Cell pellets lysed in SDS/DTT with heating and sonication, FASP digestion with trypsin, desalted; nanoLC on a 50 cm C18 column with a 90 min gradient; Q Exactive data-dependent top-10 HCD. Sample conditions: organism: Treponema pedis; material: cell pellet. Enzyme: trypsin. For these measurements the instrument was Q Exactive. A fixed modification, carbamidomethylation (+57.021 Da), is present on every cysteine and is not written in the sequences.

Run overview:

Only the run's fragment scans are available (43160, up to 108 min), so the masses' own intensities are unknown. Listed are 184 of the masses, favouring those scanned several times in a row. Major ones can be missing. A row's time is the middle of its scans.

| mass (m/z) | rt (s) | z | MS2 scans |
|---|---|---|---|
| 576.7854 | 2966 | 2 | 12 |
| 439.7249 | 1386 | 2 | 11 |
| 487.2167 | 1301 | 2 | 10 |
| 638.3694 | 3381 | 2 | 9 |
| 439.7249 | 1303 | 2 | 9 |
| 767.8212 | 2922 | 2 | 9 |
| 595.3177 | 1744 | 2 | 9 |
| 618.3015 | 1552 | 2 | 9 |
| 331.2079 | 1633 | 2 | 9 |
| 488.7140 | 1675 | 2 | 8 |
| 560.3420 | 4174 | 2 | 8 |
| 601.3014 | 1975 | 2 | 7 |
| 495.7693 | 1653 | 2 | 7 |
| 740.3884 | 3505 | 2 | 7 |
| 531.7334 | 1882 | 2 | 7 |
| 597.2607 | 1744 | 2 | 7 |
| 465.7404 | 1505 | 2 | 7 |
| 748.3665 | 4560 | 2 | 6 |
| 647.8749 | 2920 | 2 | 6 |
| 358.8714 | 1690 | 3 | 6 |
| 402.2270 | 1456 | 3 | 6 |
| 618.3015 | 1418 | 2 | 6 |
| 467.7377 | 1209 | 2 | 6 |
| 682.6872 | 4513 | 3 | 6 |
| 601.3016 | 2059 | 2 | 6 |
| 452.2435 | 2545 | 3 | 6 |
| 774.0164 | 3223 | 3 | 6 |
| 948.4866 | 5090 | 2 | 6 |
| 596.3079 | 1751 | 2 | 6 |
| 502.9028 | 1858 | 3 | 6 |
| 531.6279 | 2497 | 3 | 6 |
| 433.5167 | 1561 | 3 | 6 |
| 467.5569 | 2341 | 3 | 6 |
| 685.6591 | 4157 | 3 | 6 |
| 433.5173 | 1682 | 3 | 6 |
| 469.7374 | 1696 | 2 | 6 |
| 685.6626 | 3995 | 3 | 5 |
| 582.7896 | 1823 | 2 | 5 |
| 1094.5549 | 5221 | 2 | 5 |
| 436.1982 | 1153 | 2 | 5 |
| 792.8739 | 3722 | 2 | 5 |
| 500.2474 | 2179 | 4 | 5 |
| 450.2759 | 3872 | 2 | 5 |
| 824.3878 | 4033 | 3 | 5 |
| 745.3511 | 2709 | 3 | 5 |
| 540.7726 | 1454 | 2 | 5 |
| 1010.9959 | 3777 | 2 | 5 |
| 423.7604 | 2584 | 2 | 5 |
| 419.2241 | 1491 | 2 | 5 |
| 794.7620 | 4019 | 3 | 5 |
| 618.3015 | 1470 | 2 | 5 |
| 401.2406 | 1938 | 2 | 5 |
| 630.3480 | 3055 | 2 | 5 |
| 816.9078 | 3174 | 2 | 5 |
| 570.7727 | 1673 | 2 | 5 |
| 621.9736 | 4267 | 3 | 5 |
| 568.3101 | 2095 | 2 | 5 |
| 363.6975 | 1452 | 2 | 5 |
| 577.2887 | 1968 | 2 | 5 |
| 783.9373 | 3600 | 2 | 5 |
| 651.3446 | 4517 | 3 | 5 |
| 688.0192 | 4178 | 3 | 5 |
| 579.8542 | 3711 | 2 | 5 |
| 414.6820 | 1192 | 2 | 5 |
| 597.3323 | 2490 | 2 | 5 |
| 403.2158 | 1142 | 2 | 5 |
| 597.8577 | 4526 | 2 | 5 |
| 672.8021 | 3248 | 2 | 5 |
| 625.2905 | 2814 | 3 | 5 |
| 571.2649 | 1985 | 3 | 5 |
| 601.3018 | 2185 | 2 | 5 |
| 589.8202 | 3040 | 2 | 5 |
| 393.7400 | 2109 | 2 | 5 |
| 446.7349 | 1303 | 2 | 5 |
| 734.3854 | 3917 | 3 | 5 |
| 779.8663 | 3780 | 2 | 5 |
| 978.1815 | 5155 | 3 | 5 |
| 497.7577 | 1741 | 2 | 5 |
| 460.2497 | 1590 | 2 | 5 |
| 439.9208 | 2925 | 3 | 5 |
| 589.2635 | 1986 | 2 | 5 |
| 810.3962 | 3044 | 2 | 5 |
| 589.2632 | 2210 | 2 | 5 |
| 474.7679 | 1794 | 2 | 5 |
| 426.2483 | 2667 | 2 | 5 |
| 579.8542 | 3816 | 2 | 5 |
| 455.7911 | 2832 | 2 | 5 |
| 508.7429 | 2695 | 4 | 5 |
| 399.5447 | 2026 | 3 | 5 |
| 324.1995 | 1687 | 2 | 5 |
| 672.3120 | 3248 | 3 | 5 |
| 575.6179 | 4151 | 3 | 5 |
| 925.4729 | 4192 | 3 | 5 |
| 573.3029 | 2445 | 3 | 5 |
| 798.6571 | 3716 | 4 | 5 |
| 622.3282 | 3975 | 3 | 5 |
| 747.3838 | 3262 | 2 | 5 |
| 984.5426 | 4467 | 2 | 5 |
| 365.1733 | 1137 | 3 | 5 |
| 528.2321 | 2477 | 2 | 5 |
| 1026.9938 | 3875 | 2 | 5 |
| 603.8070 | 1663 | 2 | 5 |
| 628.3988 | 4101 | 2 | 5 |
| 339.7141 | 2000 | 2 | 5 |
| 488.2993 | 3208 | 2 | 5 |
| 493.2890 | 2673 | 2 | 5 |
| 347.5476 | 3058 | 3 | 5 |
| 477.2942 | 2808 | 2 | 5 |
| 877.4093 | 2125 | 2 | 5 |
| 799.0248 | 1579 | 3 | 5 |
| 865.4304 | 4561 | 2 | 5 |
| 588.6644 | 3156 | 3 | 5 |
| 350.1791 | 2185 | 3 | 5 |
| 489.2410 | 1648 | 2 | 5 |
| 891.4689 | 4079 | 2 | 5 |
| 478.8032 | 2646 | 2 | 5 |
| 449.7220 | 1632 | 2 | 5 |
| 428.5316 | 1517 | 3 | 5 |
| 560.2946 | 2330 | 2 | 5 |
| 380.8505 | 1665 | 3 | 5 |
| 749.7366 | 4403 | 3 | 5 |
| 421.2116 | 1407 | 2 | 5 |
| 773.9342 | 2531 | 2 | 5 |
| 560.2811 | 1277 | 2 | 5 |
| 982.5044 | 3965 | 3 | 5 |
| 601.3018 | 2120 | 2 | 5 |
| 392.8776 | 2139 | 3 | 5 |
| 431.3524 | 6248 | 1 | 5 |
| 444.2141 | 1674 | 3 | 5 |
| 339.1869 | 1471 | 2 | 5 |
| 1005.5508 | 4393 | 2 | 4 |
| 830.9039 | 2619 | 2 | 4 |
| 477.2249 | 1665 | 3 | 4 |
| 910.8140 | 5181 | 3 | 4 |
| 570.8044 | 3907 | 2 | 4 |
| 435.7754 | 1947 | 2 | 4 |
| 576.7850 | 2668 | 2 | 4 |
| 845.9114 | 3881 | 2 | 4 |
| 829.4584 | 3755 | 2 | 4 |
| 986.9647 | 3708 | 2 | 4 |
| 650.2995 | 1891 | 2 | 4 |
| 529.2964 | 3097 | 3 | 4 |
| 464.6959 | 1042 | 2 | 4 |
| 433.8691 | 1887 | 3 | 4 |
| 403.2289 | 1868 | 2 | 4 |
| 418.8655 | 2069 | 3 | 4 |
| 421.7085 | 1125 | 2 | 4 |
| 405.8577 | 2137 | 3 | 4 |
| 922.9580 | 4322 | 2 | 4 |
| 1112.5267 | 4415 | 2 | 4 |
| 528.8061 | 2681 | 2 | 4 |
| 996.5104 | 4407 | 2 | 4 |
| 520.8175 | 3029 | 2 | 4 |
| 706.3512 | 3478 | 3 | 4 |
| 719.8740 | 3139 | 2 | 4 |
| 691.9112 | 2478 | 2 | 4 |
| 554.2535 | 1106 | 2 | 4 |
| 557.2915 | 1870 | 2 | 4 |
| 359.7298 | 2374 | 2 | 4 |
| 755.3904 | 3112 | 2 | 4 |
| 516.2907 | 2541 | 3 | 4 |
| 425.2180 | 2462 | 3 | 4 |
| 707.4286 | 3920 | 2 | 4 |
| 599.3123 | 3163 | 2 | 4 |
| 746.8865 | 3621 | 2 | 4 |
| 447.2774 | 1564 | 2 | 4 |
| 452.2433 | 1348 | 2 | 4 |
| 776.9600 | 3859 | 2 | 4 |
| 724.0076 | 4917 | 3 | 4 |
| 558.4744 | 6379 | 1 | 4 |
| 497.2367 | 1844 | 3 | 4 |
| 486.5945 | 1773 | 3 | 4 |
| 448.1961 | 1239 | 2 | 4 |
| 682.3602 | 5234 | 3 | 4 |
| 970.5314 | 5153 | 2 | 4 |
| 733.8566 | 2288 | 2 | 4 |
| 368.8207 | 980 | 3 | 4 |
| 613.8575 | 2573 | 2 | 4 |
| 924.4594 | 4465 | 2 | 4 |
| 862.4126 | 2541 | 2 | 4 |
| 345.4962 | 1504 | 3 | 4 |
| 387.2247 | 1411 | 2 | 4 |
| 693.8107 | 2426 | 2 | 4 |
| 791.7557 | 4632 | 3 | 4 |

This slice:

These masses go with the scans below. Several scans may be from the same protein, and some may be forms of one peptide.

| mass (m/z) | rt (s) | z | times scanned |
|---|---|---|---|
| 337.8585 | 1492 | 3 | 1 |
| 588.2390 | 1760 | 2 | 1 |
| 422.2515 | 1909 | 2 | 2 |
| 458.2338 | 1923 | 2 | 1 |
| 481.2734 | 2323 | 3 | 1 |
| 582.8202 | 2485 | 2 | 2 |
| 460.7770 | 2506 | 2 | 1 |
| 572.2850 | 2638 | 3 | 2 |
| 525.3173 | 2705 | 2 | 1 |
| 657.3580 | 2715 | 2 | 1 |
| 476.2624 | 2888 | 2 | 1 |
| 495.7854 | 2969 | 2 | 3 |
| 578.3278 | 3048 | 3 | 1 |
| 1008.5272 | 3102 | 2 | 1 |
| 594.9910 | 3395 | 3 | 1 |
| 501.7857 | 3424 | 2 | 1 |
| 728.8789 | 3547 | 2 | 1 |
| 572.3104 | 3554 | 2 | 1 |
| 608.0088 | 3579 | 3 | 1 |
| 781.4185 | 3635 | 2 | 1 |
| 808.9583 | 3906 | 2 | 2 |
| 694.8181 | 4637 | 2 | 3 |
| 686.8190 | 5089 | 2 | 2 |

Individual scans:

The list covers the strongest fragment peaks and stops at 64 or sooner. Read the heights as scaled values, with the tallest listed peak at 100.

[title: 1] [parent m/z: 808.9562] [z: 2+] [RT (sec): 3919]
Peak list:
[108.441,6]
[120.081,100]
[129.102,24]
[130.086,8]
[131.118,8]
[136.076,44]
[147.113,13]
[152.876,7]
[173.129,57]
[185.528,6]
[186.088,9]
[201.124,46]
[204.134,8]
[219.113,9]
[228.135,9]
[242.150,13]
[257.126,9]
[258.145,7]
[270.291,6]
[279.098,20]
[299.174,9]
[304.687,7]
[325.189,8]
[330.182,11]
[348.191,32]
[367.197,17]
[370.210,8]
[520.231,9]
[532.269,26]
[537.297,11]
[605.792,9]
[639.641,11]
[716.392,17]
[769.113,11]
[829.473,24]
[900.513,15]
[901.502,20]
Candidates, best first:
1. SLFAANLAIALGQAEK	probable
Protein: Flagellar synthesis regulator FleN (TPE_0146, S5ZJD3, Treponema pedis)
Interpreted peaks: 120.08 imm F | 129.10 y1-H2O+ | 130.09 y1-NH3+ | 147.11 y1+ | 173.13 a2+ | 186.09 int. AN | 201.12 b2+ | 219.11 int. FA | 228.14 int. NL | 242.15 int. ALG | 257.13 int. AAN | 258.15 y2-H2O+ | 330.18 b3-H2O+ | 348.19 b3+ | 370.21 int. AANL | 532.27 y5+ | 716.39 y7+ | 829.47 y8+ | 900.51 y9+ | 901.50 b9+

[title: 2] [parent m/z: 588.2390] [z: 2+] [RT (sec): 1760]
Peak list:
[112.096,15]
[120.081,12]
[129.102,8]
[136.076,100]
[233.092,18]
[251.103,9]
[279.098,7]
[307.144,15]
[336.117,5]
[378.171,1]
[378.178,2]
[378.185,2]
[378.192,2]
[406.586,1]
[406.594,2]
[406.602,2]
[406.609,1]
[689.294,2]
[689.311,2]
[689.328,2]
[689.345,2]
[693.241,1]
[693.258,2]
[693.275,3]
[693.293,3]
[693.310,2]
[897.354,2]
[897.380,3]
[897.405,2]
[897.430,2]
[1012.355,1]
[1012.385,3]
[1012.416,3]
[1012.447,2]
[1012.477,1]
Candidates, best first:
1. YDGFAEDACK	secure
Protein: Alpha/beta fold family hydrolase (TPE_2504, S6A505, Treponema pedis)
Interpreted peaks: 120.08 imm F | 129.10 y1-H2O+ | 136.08 imm Y | 251.10 a2+ | 279.10 b2+ | 307.14 y2+ | 336.12 b3+ | 378.18 y3+ | 693.29 y6+ | 897.38 y8+ | 1012.42 y9+

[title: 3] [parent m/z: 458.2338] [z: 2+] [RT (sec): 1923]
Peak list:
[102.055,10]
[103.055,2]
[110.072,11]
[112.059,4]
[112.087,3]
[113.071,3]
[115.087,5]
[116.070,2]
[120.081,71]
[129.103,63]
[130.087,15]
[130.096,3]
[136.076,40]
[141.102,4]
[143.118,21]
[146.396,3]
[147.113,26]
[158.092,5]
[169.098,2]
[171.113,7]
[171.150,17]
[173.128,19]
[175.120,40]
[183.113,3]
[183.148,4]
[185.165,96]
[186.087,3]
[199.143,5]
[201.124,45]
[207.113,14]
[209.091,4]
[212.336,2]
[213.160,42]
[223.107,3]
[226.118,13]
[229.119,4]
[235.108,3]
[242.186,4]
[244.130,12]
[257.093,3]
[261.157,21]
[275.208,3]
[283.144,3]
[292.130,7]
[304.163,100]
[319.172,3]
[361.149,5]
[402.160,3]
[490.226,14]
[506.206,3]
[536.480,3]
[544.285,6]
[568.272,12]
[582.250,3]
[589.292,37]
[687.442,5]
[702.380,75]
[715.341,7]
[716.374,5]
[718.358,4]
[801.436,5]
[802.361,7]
Candidates, best first:
1. LSFGSYNK	secure
Protein: Alpha/beta fold family hydrolase (TPE_2504, S6A505, Treponema pedis)
Interpreted peaks: 120.08 imm F | 129.10 y1-H2O+ | 130.09 y1-NH3+ | 136.08 imm Y | 147.11 y1+ | 173.13 a2+ | 183.11 b2-H2O+ | 201.12 b2+ | 244.13 y2-NH3+ | 261.16 y2+ | 292.13 int. SFG | 568.27 y5+ | 715.34 y6+ | 802.36 y7+

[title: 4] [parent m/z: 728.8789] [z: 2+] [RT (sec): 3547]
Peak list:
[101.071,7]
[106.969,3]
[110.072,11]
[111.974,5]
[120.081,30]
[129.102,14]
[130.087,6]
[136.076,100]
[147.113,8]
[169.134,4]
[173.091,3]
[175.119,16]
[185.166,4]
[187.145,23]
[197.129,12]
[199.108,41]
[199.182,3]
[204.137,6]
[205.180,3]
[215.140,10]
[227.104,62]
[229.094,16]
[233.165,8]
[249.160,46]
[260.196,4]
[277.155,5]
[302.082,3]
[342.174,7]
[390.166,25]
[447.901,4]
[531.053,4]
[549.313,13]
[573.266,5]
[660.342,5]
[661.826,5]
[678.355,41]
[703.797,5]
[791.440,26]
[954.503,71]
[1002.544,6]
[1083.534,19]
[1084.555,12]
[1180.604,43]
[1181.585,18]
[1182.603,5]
Candidates, best first:
1. YLPEYIEFINR	secure
Protein: Phosphatidylglycerol lysyltransferase C-terminal domain-containing protein (TPE_0849, S5ZT83, Treponema pedis)
Interpreted peaks: 120.08 imm F | 136.08 imm Y | 175.12 y1+ | 199.11 int. PE-CO | 227.10 int. PE | 249.16 a2+ | 277.16 b2+ | 390.17 int. PEY | 549.31 y4+ | 660.34 y5-H2O+ | 678.36 y5+ | 791.44 y6+ | 954.50 y7+ | 1083.53 y8+ | 1180.60 y9+

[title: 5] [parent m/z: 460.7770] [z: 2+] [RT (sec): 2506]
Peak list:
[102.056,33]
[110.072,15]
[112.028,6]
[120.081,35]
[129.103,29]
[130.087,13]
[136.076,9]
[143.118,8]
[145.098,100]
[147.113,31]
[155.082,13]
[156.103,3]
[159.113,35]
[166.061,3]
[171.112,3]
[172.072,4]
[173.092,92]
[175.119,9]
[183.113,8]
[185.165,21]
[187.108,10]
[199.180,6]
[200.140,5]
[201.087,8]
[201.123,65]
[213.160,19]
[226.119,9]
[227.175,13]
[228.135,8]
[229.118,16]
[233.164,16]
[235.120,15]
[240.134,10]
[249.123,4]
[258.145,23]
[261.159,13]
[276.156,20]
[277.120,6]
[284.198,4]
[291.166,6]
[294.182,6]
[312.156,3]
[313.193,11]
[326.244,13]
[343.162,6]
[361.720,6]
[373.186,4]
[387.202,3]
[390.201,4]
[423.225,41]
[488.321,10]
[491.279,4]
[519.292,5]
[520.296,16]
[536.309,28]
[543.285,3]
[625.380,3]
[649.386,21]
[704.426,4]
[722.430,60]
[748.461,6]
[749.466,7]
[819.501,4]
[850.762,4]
Candidates, best first:
1. TAVILFEK	secure
Protein: Phosphatidylglycerol lysyltransferase C-terminal domain-containing protein (TPE_0849, S5ZT83, Treponema pedis)
Interpreted peaks: 102.06 imm E | 120.08 imm F | 129.10 y1-H2O+ | 130.09 y1-NH3+ | 143.12 int. AV-CO | 145.10 a2+ | 147.11 y1+ | 155.08 b2-H2O+ | 171.11 int. AV | 173.09 b2+ | 185.17 int. VI-CO | 199.18 int. IL-CO | 213.16 int. VI | 227.18 int. IL | 233.16 int. LF-CO | 249.12 int. FE-CO | 258.15 y2-H2O+ | 261.16 int. LF | 276.16 y2+ | 277.12 int. FE | 284.20 int. AVI | 326.24 int. VIL | 390.20 int. LFE | 423.23 y3+ | 536.31 y4+ | 649.39 y5+ | 748.46 y6+ | 819.50 y7+

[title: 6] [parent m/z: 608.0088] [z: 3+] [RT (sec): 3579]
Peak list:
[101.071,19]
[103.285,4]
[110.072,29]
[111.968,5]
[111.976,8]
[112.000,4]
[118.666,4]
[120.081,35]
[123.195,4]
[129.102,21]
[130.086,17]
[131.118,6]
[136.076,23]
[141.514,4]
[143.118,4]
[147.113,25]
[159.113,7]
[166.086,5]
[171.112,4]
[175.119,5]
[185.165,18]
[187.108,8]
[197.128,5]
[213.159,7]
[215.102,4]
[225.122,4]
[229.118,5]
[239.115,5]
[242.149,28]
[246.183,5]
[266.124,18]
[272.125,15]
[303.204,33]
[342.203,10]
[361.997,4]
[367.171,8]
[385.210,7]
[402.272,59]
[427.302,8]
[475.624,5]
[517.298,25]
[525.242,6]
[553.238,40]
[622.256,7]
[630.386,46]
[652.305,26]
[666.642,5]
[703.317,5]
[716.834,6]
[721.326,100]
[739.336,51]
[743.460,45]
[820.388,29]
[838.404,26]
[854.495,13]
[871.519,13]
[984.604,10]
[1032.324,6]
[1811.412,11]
Candidates, best first:
1. GAHTGEVSVLQLLDVGVK	secure
Protein: Triosephosphate isomerase (tpiA, S6A998, Treponema pedis)
Interpreted peaks: 101.07 a2+ | 110.07 imm H | 129.10 y1-H2O+ | 130.09 y1-NH3+ | 147.11 y1+ | 159.11 int. VS-CO | 185.17 int. VL-CO | 187.11 int. VS | 213.16 int. VL | 215.10 int. DV | 229.12 int. EV | 239.12 int. HT | 242.15 int. LQ | 246.18 y2+ | 266.12 b3+ | 272.13 int. DVG | 303.20 y3+ | 342.20 int. LLD | 367.17 b4+ | 385.21 int. LDVG | 402.27 y4+ | 517.30 y5+ | 525.24 a6+ | 553.24 b6+ | 630.39 y6+ | 652.31 b7+ | 721.33 b8-H2O+ | 739.34 b8+ | 743.46 y7+ | 820.39 b9-H2O+ | 838.40 b9+ | 854.50 y8-NH3+ | 871.52 y8+ | 984.60 y9+

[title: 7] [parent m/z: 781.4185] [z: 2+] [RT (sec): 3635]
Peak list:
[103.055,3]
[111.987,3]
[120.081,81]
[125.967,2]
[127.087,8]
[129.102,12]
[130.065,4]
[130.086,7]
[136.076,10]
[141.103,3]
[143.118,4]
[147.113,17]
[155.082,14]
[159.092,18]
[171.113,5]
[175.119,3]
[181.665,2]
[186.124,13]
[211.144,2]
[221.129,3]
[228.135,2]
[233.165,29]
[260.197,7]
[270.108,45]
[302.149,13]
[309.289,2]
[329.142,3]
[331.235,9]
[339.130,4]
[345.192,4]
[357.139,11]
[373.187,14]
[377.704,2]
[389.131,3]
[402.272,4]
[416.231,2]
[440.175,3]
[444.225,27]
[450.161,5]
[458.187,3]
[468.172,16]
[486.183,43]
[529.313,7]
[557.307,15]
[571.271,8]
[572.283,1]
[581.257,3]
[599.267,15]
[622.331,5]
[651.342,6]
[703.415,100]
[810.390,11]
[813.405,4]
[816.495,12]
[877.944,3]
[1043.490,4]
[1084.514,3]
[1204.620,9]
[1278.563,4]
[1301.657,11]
Candidates, best first:
1. FIPGDSEIPGFAALK	secure
Protein: Flagellar synthesis regulator FleN (TPE_0146, S5ZJD3, Treponema pedis)
Interpreted peaks: 120.08 imm F | 127.09 int. PG-CO | 129.10 y1-H2O+ | 130.09 y1-NH3+ | 147.11 y1+ | 155.08 int. PG | 211.14 int. IP | 233.17 a2+ | 260.20 y2+ | 270.11 int. PGD | 302.15 int. PGF | 331.24 y3+ | 357.14 int. PGDS | 373.19 int. PGFA | 389.13 int. GDSE | 402.27 y4+ | 444.23 int. PGFAA | 486.18 int. PGDSE | 557.31 int. PGFAAL | 599.27 int. PGDSEI | 651.34 y13++ | 703.42 y7+ | 816.50 y8+ | 1204.62 y12+

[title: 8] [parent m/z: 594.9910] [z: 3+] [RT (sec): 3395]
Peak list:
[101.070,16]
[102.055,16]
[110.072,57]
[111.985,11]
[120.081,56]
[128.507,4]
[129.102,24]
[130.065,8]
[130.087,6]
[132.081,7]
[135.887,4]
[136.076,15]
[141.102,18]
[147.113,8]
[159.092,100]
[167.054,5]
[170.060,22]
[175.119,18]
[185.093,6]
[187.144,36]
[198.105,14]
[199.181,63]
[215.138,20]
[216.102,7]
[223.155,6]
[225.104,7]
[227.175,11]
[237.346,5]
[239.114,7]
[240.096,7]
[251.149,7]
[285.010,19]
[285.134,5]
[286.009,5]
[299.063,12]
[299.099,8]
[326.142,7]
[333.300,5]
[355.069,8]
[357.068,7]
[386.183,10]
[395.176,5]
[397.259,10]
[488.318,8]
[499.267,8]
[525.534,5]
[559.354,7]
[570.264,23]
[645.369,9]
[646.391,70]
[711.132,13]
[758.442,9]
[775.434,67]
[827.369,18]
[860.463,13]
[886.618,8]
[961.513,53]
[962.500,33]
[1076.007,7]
Candidates, best first:
1. HTSPFEQVVLTFHIK	secure
Protein: Flavin-dependent thymidylate synthase (thyX, A0AA87NT72, Treponema medium)
Interpreted peaks: 101.07 imm Q | 102.06 imm E | 110.07 imm H | 120.08 imm F | 129.10 y1-H2O+ | 130.09 y1-NH3+ | 147.11 y1+ | 239.11 b2+ | 326.14 b3+ | 386.18 int. TFH | 397.26 y3+ | 499.27 int. LTFH | 570.26 b5+ | 645.37 y5+ | 758.44 y6+ | 827.37 b7+
Further peaks fit a co-eluting peptide: ILWESASLLR/2 at m/z 594.34, with 175.12 y1+ | 227.18 b2+ | 488.32 y4+ | 559.35 y5+ | 646.39 y6+ | 775.43 y7+ | 961.51 y8+

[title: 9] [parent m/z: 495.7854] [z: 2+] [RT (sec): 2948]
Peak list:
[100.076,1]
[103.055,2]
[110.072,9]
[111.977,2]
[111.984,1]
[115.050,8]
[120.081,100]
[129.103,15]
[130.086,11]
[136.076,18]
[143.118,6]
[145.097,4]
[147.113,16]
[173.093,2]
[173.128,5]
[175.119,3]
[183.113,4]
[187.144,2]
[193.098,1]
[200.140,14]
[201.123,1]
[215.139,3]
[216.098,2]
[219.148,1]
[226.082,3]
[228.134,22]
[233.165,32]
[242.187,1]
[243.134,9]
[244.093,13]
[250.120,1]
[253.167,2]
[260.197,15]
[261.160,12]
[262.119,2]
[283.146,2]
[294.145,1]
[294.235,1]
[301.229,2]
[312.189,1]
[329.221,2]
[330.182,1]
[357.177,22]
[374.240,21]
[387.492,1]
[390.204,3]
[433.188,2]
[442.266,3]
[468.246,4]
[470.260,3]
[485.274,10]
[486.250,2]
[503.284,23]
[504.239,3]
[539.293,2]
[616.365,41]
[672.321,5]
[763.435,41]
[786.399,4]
Candidates, best first:
1. GGLFLENLK	secure
Protein: Flagellar synthesis regulator FleN (TPE_0146, S5ZJD3, Treponema pedis)
Interpreted peaks: 115.05 b2+ | 120.08 imm F | 129.10 y1-H2O+ | 130.09 y1-NH3+ | 147.11 y1+ | 200.14 a3+ | 215.14 int. LE-CO | 216.10 int. EN-CO | 226.08 int. EN-H2O | 228.13 b3+ | 233.17 int. LF-CO | 242.19 y2-H2O+ | 243.13 int. LE | 244.09 int. EN | 260.20 y2+ | 261.16 int. LF | 357.18 int. LEN | 374.24 y3+ | 390.20 int. FLE | 470.26 int. LENL | 485.27 y4-H2O+ | 503.28 y4+ | 616.37 y5+ | 763.44 y6+

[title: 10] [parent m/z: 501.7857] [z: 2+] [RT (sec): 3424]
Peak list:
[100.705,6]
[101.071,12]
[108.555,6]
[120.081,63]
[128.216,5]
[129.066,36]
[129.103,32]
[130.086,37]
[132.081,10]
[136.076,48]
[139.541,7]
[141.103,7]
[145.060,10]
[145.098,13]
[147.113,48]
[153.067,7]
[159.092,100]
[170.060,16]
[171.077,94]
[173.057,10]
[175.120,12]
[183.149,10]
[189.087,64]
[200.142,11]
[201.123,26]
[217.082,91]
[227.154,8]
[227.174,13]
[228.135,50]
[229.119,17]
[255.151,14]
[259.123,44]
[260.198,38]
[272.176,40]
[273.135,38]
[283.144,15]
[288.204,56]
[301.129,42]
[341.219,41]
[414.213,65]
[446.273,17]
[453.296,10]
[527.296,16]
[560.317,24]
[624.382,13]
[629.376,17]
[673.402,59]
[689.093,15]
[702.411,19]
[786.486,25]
Candidates, best first:
1. TDILNWIK	secure
Protein: Alpha/beta fold family hydrolase (TPE_2504, S6A505, Treponema pedis)
Interpreted peaks: 129.10 y1-H2O+ | 130.09 y1-NH3+ | 147.11 y1+ | 159.09 imm W | 189.09 a2+ | 217.08 b2+ | 260.20 y2+ | 341.22 int. ILN | 414.21 int. LNW | 446.27 y3+ | 527.30 int. ILNW | 560.32 y4+ | 673.40 y5+ | 786.49 y6+

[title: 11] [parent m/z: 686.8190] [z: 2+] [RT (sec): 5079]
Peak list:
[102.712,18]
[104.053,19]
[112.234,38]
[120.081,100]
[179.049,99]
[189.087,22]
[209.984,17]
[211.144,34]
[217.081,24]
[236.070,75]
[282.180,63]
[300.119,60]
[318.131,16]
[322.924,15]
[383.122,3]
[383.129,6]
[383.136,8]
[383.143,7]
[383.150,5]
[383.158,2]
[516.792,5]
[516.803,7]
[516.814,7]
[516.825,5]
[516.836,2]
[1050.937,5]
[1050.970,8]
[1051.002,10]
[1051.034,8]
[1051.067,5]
Candidates, best first:
1. SETFLPIAMFGC	probable
Protein: Triosephosphate isomerase (tpiA, S6A998, Treponema pedis)
Interpreted peaks: 104.05 imm M | 120.08 imm F | 179.05 y1+ | 189.09 a2+ | 211.14 int. LP | 217.08 b2+ | 236.07 y2+ | 282.18 int. PIA | 300.12 b3-H2O+ | 318.13 b3+ | 383.14 y3+

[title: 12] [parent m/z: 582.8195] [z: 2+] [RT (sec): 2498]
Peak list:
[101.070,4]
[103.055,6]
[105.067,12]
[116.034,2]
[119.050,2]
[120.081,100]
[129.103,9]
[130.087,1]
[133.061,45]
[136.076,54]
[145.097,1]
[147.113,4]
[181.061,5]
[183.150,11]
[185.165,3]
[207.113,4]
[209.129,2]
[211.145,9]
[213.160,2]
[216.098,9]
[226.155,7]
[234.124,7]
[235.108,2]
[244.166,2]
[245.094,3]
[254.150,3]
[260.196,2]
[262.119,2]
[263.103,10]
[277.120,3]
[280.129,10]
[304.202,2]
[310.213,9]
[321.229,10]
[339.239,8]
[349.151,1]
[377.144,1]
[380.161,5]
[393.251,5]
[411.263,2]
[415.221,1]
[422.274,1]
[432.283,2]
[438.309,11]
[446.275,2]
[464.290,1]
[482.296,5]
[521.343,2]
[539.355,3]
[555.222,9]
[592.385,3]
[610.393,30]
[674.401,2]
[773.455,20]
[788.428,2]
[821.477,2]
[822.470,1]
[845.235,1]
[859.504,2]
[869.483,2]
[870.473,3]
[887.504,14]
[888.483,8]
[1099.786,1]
Candidates, best first:
1. SQQFEITALK	favoured
Protein: Flagellar synthesis regulator FleN (TPE_0146, S5ZJD3, Treponema pedis), if the peptide is right
Interpreted peaks: 101.07 imm Q | 120.08 imm F | 129.10 y1-H2O+ | 130.09 y1-NH3+ | 147.11 y1+ | 216.10 b2+ | 260.20 y2+ | 415.22 int. EITA | 432.28 y4+ | 674.40 y6+ | 821.48 y7+
Further peaks fit a co-eluting peptide: KPIVTAYNFN/2 at m/z 583.82, with 133.06 y1+ | 226.16 b2+ | 280.13 y2+ | 339.24 b3+ | 438.31 b4+ | 539.36 b5+ | 610.39 b6+ | 773.46 b7+ | 887.50 b8+

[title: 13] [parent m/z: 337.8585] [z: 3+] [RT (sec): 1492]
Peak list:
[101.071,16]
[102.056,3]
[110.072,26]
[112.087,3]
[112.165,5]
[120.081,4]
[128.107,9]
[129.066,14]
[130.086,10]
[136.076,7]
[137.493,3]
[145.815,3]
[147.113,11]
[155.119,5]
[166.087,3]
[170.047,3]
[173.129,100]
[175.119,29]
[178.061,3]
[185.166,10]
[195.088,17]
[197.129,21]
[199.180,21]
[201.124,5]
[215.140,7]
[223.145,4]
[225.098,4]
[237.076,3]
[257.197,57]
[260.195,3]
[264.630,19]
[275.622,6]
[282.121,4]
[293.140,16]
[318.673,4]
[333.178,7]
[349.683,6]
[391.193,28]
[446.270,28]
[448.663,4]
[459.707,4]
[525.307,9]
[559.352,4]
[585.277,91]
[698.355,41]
Candidates, best first:
1. TVILGHSER	secure
Protein: Triosephosphate isomerase (tpiA, S6A998, Treponema pedis)
Interpreted peaks: 102.06 imm E | 110.07 imm H | 112.09 imm R-NH3 | 173.13 a2+ | 175.12 y1+ | 195.09 int. GH | 201.12 b2+ | 225.10 int. HS | 264.63 y4++ | 282.12 int. GHS | 293.14 y5++ | 349.68 y6++ | 391.19 y3+ | 585.28 y5+ | 698.36 y6+

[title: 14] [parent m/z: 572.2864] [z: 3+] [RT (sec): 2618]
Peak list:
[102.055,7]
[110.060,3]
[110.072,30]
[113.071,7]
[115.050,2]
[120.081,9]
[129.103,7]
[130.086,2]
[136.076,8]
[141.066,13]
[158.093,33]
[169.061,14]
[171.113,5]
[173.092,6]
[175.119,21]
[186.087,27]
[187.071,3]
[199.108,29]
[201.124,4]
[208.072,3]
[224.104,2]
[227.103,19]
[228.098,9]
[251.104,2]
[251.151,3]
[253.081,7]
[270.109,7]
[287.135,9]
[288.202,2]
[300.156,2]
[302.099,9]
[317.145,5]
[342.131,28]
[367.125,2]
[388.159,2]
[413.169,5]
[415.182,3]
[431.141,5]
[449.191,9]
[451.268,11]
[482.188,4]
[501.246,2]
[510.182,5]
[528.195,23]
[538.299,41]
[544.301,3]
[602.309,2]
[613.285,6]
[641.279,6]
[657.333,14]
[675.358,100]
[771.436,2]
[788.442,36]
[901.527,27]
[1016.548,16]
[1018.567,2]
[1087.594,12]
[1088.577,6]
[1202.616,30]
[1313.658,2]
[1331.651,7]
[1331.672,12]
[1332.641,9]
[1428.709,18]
Candidates, best first:
1. NATPEDADLIHSYIR	secure
Protein: Triosephosphate isomerase (tpiA, S6A998, Treponema pedis)
Interpreted peaks: 102.06 imm E | 110.07 imm H | 136.08 imm Y | 158.09 a2+ | 169.06 b2-NH3+ | 171.11 int. TP-CO | 173.09 int. AT | 175.12 y1+ | 186.09 b2+ | 187.07 int. DA | 199.11 int. TP | 227.10 int. PE | 251.10 int. SY | 251.15 int. IH | 270.11 b3-NH3+ | 287.14 b3+ | 288.20 y2+ | 300.16 int. ADL | 302.10 int. DAD | 342.13 int. PED | 388.16 int. HSY | 413.17 int. PEDA | 415.18 int. DADL | 431.14 int. EDAD | 451.27 y3+ | 501.25 int. IHSY | 528.20 int. PEDAD | 538.30 y4+ | 544.30 y9++ | 641.28 int. PEDADL | 657.33 y11-H2O++ | 675.36 y5+ | 788.44 y6+ | 901.53 y7+ | 1016.55 y8+ | 1087.59 y9+ | 1202.62 y10+ | 1313.66 y11-H2O+ | 1331.65 y11+ | 1428.71 y12+

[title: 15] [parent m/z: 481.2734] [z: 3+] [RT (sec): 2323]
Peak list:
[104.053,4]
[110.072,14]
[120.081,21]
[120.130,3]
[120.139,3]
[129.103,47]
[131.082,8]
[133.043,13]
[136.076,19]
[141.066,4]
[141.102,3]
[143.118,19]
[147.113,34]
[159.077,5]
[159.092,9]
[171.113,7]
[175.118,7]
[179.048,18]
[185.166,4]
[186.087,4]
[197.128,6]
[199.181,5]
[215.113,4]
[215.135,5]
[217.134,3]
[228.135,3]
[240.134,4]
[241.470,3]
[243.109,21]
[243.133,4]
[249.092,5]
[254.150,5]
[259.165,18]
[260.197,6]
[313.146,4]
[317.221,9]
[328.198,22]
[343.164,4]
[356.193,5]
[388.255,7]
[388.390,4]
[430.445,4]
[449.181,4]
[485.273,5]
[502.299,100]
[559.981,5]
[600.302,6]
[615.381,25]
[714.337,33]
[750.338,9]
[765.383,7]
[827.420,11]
Candidates, best first:
1. KENIDGGLIGGAGLK	secure
Protein: Triosephosphate isomerase (tpiA, S6A998, Treponema pedis)
Interpreted peaks: 129.10 y1-H2O+ | 147.11 y1+ | 186.09 int. GGA | 228.14 int. GGL | 240.13 b2-H2O+ | 243.11 int. GGAG | 260.20 y2+ | 317.22 y3+ | 343.16 int. NID | 388.26 y4+ | 485.27 b4+ | 502.30 y6+ | 600.30 b5+ | 615.38 y7+ | 714.34 b7+ | 827.42 b8+

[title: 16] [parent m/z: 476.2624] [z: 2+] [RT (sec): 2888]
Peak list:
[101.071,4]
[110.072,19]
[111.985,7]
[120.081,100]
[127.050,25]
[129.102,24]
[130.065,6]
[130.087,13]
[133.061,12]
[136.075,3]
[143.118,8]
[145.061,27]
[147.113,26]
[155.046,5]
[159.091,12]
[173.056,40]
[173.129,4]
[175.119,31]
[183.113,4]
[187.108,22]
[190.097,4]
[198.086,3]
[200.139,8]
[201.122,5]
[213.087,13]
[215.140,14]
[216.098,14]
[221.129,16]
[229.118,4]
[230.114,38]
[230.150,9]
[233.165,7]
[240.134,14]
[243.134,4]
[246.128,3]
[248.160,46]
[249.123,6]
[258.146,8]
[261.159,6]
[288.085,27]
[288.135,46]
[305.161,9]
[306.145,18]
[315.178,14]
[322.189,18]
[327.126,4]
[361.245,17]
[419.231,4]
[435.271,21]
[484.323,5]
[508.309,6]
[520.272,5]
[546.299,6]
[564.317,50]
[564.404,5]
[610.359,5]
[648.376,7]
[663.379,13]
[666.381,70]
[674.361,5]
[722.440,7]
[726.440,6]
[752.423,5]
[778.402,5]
Candidates, best first:
1. DGIGTFLTK	secure
Protein: Flagellar synthesis regulator FleN (TPE_0146, S5ZJD3, Treponema pedis)
Interpreted peaks: 120.08 imm F | 129.10 y1-H2O+ | 130.09 y1-NH3+ | 145.06 a2+ | 147.11 y1+ | 155.05 b2-H2O+ | 173.06 b2+ | 230.15 y2-H2O+ | 248.16 y2+ | 258.15 a3+ | 288.14 int. GTF-H2O | 306.15 int. GTF | 361.25 y3+ | 419.23 int. IGTF | 508.31 y4+ | 648.38 y6-H2O+ | 666.38 y6+

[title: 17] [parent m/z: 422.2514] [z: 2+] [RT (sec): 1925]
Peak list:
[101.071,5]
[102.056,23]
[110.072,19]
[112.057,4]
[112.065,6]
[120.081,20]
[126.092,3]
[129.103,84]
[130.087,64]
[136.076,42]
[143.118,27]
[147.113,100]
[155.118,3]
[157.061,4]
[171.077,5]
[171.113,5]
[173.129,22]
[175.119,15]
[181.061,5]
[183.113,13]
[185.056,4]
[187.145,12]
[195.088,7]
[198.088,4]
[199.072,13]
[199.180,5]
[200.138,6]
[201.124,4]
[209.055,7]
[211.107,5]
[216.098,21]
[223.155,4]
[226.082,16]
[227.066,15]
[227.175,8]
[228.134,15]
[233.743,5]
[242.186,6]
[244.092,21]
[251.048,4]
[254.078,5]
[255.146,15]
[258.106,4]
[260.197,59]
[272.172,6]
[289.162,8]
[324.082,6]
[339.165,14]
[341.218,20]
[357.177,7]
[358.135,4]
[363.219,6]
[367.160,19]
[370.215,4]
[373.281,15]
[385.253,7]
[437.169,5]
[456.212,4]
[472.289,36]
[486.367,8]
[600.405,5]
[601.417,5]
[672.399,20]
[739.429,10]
Candidates, best first:
1. NENLLLK	secure
Protein: Flagellar synthesis regulator FleN (TPE_0146, S5ZJD3, Treponema pedis)
Interpreted peaks: 102.06 imm E | 129.10 y1-H2O+ | 130.09 y1-NH3+ | 147.11 y1+ | 216.10 a2+ | 226.08 b2-H2O+ | 227.07 b2-NH3+ | 242.19 y2-H2O+ | 244.09 b2+ | 260.20 y2+ | 339.17 int. ENL-H2O | 341.22 int. NLL | 357.18 int. ENL | 358.14 b3+ | 373.28 y3+ | 486.37 y4+ | 600.41 y5+

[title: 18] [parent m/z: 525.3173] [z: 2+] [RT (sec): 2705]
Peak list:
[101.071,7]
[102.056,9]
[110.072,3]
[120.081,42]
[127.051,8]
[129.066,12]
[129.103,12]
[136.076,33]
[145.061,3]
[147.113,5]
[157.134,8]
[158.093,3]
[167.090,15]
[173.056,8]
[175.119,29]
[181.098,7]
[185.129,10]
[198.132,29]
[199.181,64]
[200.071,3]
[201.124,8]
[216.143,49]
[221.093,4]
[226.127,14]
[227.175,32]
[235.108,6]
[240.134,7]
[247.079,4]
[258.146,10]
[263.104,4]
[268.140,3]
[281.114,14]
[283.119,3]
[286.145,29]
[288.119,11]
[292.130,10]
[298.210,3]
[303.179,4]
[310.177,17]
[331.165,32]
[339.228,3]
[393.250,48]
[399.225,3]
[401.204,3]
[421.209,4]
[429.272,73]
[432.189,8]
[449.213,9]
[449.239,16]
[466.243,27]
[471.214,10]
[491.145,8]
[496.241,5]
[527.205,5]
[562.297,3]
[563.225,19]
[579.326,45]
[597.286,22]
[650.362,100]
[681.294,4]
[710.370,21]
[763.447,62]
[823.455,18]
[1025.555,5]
Candidates, best first:
1. LLIITGEYK	secure
Protein: Phosphatidylglycerol lysyltransferase C-terminal domain-containing protein (TPE_0849, S5ZT83, Treponema pedis)
Interpreted peaks: 102.06 imm E | 129.10 y1-H2O+ | 136.08 imm Y | 147.11 y1+ | 199.18 a2+ | 227.18 b2+ | 288.12 int. TGE | 310.18 y2+ | 401.20 int. ITGE | 421.21 y3-H2O+ | 496.24 y4+ | 597.29 y5+ | 710.37 y6+ | 823.46 y7+

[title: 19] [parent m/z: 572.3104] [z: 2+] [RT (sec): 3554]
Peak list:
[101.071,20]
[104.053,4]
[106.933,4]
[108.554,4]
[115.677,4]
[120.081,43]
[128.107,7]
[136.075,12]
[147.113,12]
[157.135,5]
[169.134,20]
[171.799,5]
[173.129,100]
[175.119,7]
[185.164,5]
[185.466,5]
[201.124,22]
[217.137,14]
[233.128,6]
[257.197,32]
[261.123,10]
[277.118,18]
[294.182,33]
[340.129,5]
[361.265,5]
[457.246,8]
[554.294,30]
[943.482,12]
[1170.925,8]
Candidates, best first:
1. TVFELPYFK	secure
Protein: Phosphatidylglycerol lysyltransferase C-terminal domain-containing protein (TPE_0849, S5ZT83, Treponema pedis)
Interpreted peaks: 120.08 imm F | 136.08 imm Y | 147.11 y1+ | 173.13 a2+ | 201.12 b2+ | 233.13 int. PY-CO | 261.12 int. PY | 277.12 int. FE | 294.18 y2+ | 457.25 y3+ | 554.29 y4+

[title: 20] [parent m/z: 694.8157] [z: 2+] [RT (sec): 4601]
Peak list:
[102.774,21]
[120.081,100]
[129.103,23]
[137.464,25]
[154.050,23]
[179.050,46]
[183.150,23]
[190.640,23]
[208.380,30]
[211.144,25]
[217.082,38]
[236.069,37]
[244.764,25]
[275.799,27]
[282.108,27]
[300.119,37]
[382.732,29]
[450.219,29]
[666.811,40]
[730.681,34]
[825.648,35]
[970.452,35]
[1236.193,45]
Against scan 11, the neutral mass is about 15.99 Da heavier. Recurring here: that scan's b2+, y1+ and y2+.
Candidates, best first:
1. SETFLPIAM(ox)FGC	probable
Protein: Triosephosphate isomerase (tpiA, S6A998, Treponema pedis)
Interpreted peaks: 120.08 imm F | 179.05 y1+ | 217.08 b2+ | 236.07 y2+ | 300.12 b3-H2O+

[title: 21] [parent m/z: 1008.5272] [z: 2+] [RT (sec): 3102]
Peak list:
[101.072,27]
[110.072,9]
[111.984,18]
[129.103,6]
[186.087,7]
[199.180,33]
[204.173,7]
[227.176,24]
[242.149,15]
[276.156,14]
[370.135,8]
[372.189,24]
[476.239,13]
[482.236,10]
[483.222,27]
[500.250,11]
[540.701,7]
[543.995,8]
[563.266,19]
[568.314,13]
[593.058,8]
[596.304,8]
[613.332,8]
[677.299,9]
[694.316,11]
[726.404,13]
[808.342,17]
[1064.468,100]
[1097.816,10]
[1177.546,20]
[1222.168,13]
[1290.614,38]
Candidates, best first:
1. ILQGSNILLGAQNMSAEEK	secure
Protein: Triosephosphate isomerase (tpiA, S6A998, Treponema pedis)
Interpreted peaks: 101.07 imm Q | 129.10 y1-H2O+ | 186.09 int. QG | 199.18 a2+ | 227.18 b2+ | 242.15 int. LQ | 276.16 y2+ | 372.19 int. GSNI | 476.24 y4+ | 563.27 y5+ | 596.30 b6-NH3+ | 613.33 b6+ | 694.32 y6+ | 726.40 b7+ | 808.34 y7+ | 1064.47 y10+ | 1177.55 y11+ | 1290.61 y12+

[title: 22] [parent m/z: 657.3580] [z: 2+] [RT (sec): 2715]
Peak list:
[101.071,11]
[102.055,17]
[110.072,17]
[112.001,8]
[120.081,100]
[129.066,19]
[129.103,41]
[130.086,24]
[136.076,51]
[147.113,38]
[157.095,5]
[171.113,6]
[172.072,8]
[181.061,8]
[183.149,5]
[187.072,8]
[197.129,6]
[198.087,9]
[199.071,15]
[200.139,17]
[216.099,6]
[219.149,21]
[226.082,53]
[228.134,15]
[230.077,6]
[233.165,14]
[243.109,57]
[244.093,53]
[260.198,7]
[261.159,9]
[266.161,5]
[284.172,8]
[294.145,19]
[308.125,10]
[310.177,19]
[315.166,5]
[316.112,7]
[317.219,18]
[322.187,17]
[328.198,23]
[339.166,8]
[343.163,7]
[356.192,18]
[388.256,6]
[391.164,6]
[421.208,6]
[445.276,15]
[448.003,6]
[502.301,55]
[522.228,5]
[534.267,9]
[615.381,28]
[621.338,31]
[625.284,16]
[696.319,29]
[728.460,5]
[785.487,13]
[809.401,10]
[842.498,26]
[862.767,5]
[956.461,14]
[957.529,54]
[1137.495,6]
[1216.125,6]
Relative to scan 15, the neutral mass is about 128.10 Da lighter. Shared peaks include that scan's y1+, y2+, y3+, y4+, y6+ and y7+.
Candidates, best first:
1. ENIDGGLIGGAGLK	secure
Protein: Triosephosphate isomerase (tpiA, S6A998, Treponema pedis)
Interpreted peaks: 102.06 a1+ | 129.10 y1-H2O+ | 130.09 y1-NH3+ | 147.11 y1+ | 216.10 a2+ | 226.08 b2-H2O+ | 228.13 int. GGL | 230.08 int. DGG | 243.11 int. GGAG | 244.09 b2+ | 260.20 y2+ | 317.22 y3+ | 339.17 b3-H2O+ | 343.16 int. NID | 388.26 y4+ | 445.28 y5+ | 502.30 y6+ | 615.38 y7+ | 728.46 y8+ | 785.49 y9+ | 842.50 y10+ | 957.53 y11+

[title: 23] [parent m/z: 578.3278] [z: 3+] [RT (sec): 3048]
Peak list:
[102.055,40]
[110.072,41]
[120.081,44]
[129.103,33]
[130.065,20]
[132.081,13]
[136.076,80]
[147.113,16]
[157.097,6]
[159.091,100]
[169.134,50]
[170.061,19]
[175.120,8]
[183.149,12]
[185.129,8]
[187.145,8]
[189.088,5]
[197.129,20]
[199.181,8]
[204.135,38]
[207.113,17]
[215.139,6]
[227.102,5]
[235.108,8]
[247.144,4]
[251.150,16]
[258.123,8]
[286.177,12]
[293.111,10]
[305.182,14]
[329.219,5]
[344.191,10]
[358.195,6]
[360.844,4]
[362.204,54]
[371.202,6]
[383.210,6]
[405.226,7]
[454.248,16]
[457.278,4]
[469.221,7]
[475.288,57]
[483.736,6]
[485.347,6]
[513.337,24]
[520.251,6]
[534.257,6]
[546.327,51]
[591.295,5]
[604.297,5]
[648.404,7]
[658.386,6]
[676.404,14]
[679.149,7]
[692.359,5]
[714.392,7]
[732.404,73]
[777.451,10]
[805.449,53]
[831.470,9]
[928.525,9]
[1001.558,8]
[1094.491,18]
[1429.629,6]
Candidates, best first:
1. KVTIAYEPVWAIGTGK	secure
Protein: Triosephosphate isomerase (tpiA, S6A998, Treponema pedis)
Interpreted peaks: 102.06 imm E | 129.10 y1-H2O+ | 136.08 imm Y | 147.11 y1+ | 159.09 imm W | 169.13 int. PV-CO | 185.13 int. IA | 187.15 int. TI-CO | 197.13 int. PV | 204.14 y2+ | 207.11 int. AY-CO | 215.14 int. TI | 227.10 int. EP | 235.11 int. AY | 258.12 int. WA | 286.18 int. TIA | 293.11 int. YE | 305.18 y3+ | 329.22 b3+ | 344.19 y4-H2O+ | 358.20 y7-NH3++ | 362.20 y4+ | 383.21 int. PVW | 454.25 int. PVWA | 457.28 y5-H2O+ | 475.29 y5+ | 485.35 a5+ | 513.34 b5+ | 546.33 y6+ | 676.40 b6+ | 714.39 y7-H2O+ | 732.40 y7+ | 777.45 a7+ | 805.45 b7+ | 831.47 y8+ | 928.53 y9+

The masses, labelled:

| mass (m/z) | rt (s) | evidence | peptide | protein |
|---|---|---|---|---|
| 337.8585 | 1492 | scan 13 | TVILGHSER | tpiA |
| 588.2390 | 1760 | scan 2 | YDGFAEDACK | Alpha/beta fold family hydrolase (S6A505) |
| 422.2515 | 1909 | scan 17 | NENLLLK | Flagellar synthesis regulator FleN (S5ZJD3) |
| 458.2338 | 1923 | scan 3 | LSFGSYNK | Alpha/beta fold family hydrolase (S6A505) |
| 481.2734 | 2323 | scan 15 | KENIDGGLIGGAGLK | tpiA |
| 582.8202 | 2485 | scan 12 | SQQFEITALK (uncertain) | Flagellar synthesis regulator FleN (S5ZJD3), if the peptide is right |
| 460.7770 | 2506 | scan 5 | TAVILFEK | Phosphatidylglycerol lysyltransferase C-terminal domain-containing protein (S5ZT83) |
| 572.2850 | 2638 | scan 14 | NATPEDADLIHSYIR | tpiA |
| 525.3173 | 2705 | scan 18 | LLIITGEYK | Phosphatidylglycerol lysyltransferase C-terminal domain-containing protein (S5ZT83) |
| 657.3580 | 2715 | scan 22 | ENIDGGLIGGAGLK | tpiA |
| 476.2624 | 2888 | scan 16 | DGIGTFLTK | Flagellar synthesis regulator FleN (S5ZJD3) |
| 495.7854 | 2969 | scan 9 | GGLFLENLK | Flagellar synthesis regulator FleN (S5ZJD3) |
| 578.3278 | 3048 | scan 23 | KVTIAYEPVWAIGTGK | tpiA |
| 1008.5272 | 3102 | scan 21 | ILQGSNILLGAQNMSAEEK | tpiA |
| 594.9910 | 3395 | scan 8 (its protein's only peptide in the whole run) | HTSPFEQVVLTFHIK | thyX (rests on one peptide) |
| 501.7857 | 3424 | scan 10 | TDILNWIK | Alpha/beta fold family hydrolase (S6A505) |
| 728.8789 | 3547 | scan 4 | YLPEYIEFINR | Phosphatidylglycerol lysyltransferase C-terminal domain-containing protein (S5ZT83) |
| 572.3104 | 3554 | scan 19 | TVFELPYFK | Phosphatidylglycerol lysyltransferase C-terminal domain-containing protein (S5ZT83) |
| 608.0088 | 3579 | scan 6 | GAHTGEVSVLQLLDVGVK | tpiA |
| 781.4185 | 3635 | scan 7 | FIPGDSEIPGFAALK | Flagellar synthesis regulator FleN (S5ZJD3) |
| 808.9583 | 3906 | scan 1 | SLFAANLAIALGQAEK | Flagellar synthesis regulator FleN (S5ZJD3) |
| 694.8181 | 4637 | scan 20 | SETFLPIAM(ox)FGC | tpiA |
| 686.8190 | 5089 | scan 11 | SETFLPIAMFGC | tpiA |

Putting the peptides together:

- Scans 1, 7, 9, 16 and 17: 5 peptides of Flagellar synthesis regulator FleN (TPE_0146, S5ZJD3, Treponema pedis). These scans cover residues 16-31, 56-64, 82-96, 173-181 and 361-367 of its 380 residues. Scan 12 may belong here too.
- Scans 2, 3 and 10: 3 peptides of Alpha/beta fold family hydrolase (TPE_2504, S6A505, Treponema pedis). These scans cover residues 42-51, 170-177 and 294-301 of its 306 residues.
- Scans 4, 5, 18 and 19: 4 peptides of Phosphatidylglycerol lysyltransferase C-terminal domain-containing protein (TPE_0849, S5ZT83, Treponema pedis). These scans cover residues 56-64, 104-112, 231-238 and 257-267 of its 297 residues.
- Scans 6, 11, 13, 14, 15, 20, 21, 22 and 23: 8 peptides of Triosephosphate isomerase (tpiA, S6A998, Treponema pedis). These scans cover residues 52-97, 160-190 and 224-250 of its 250 residues.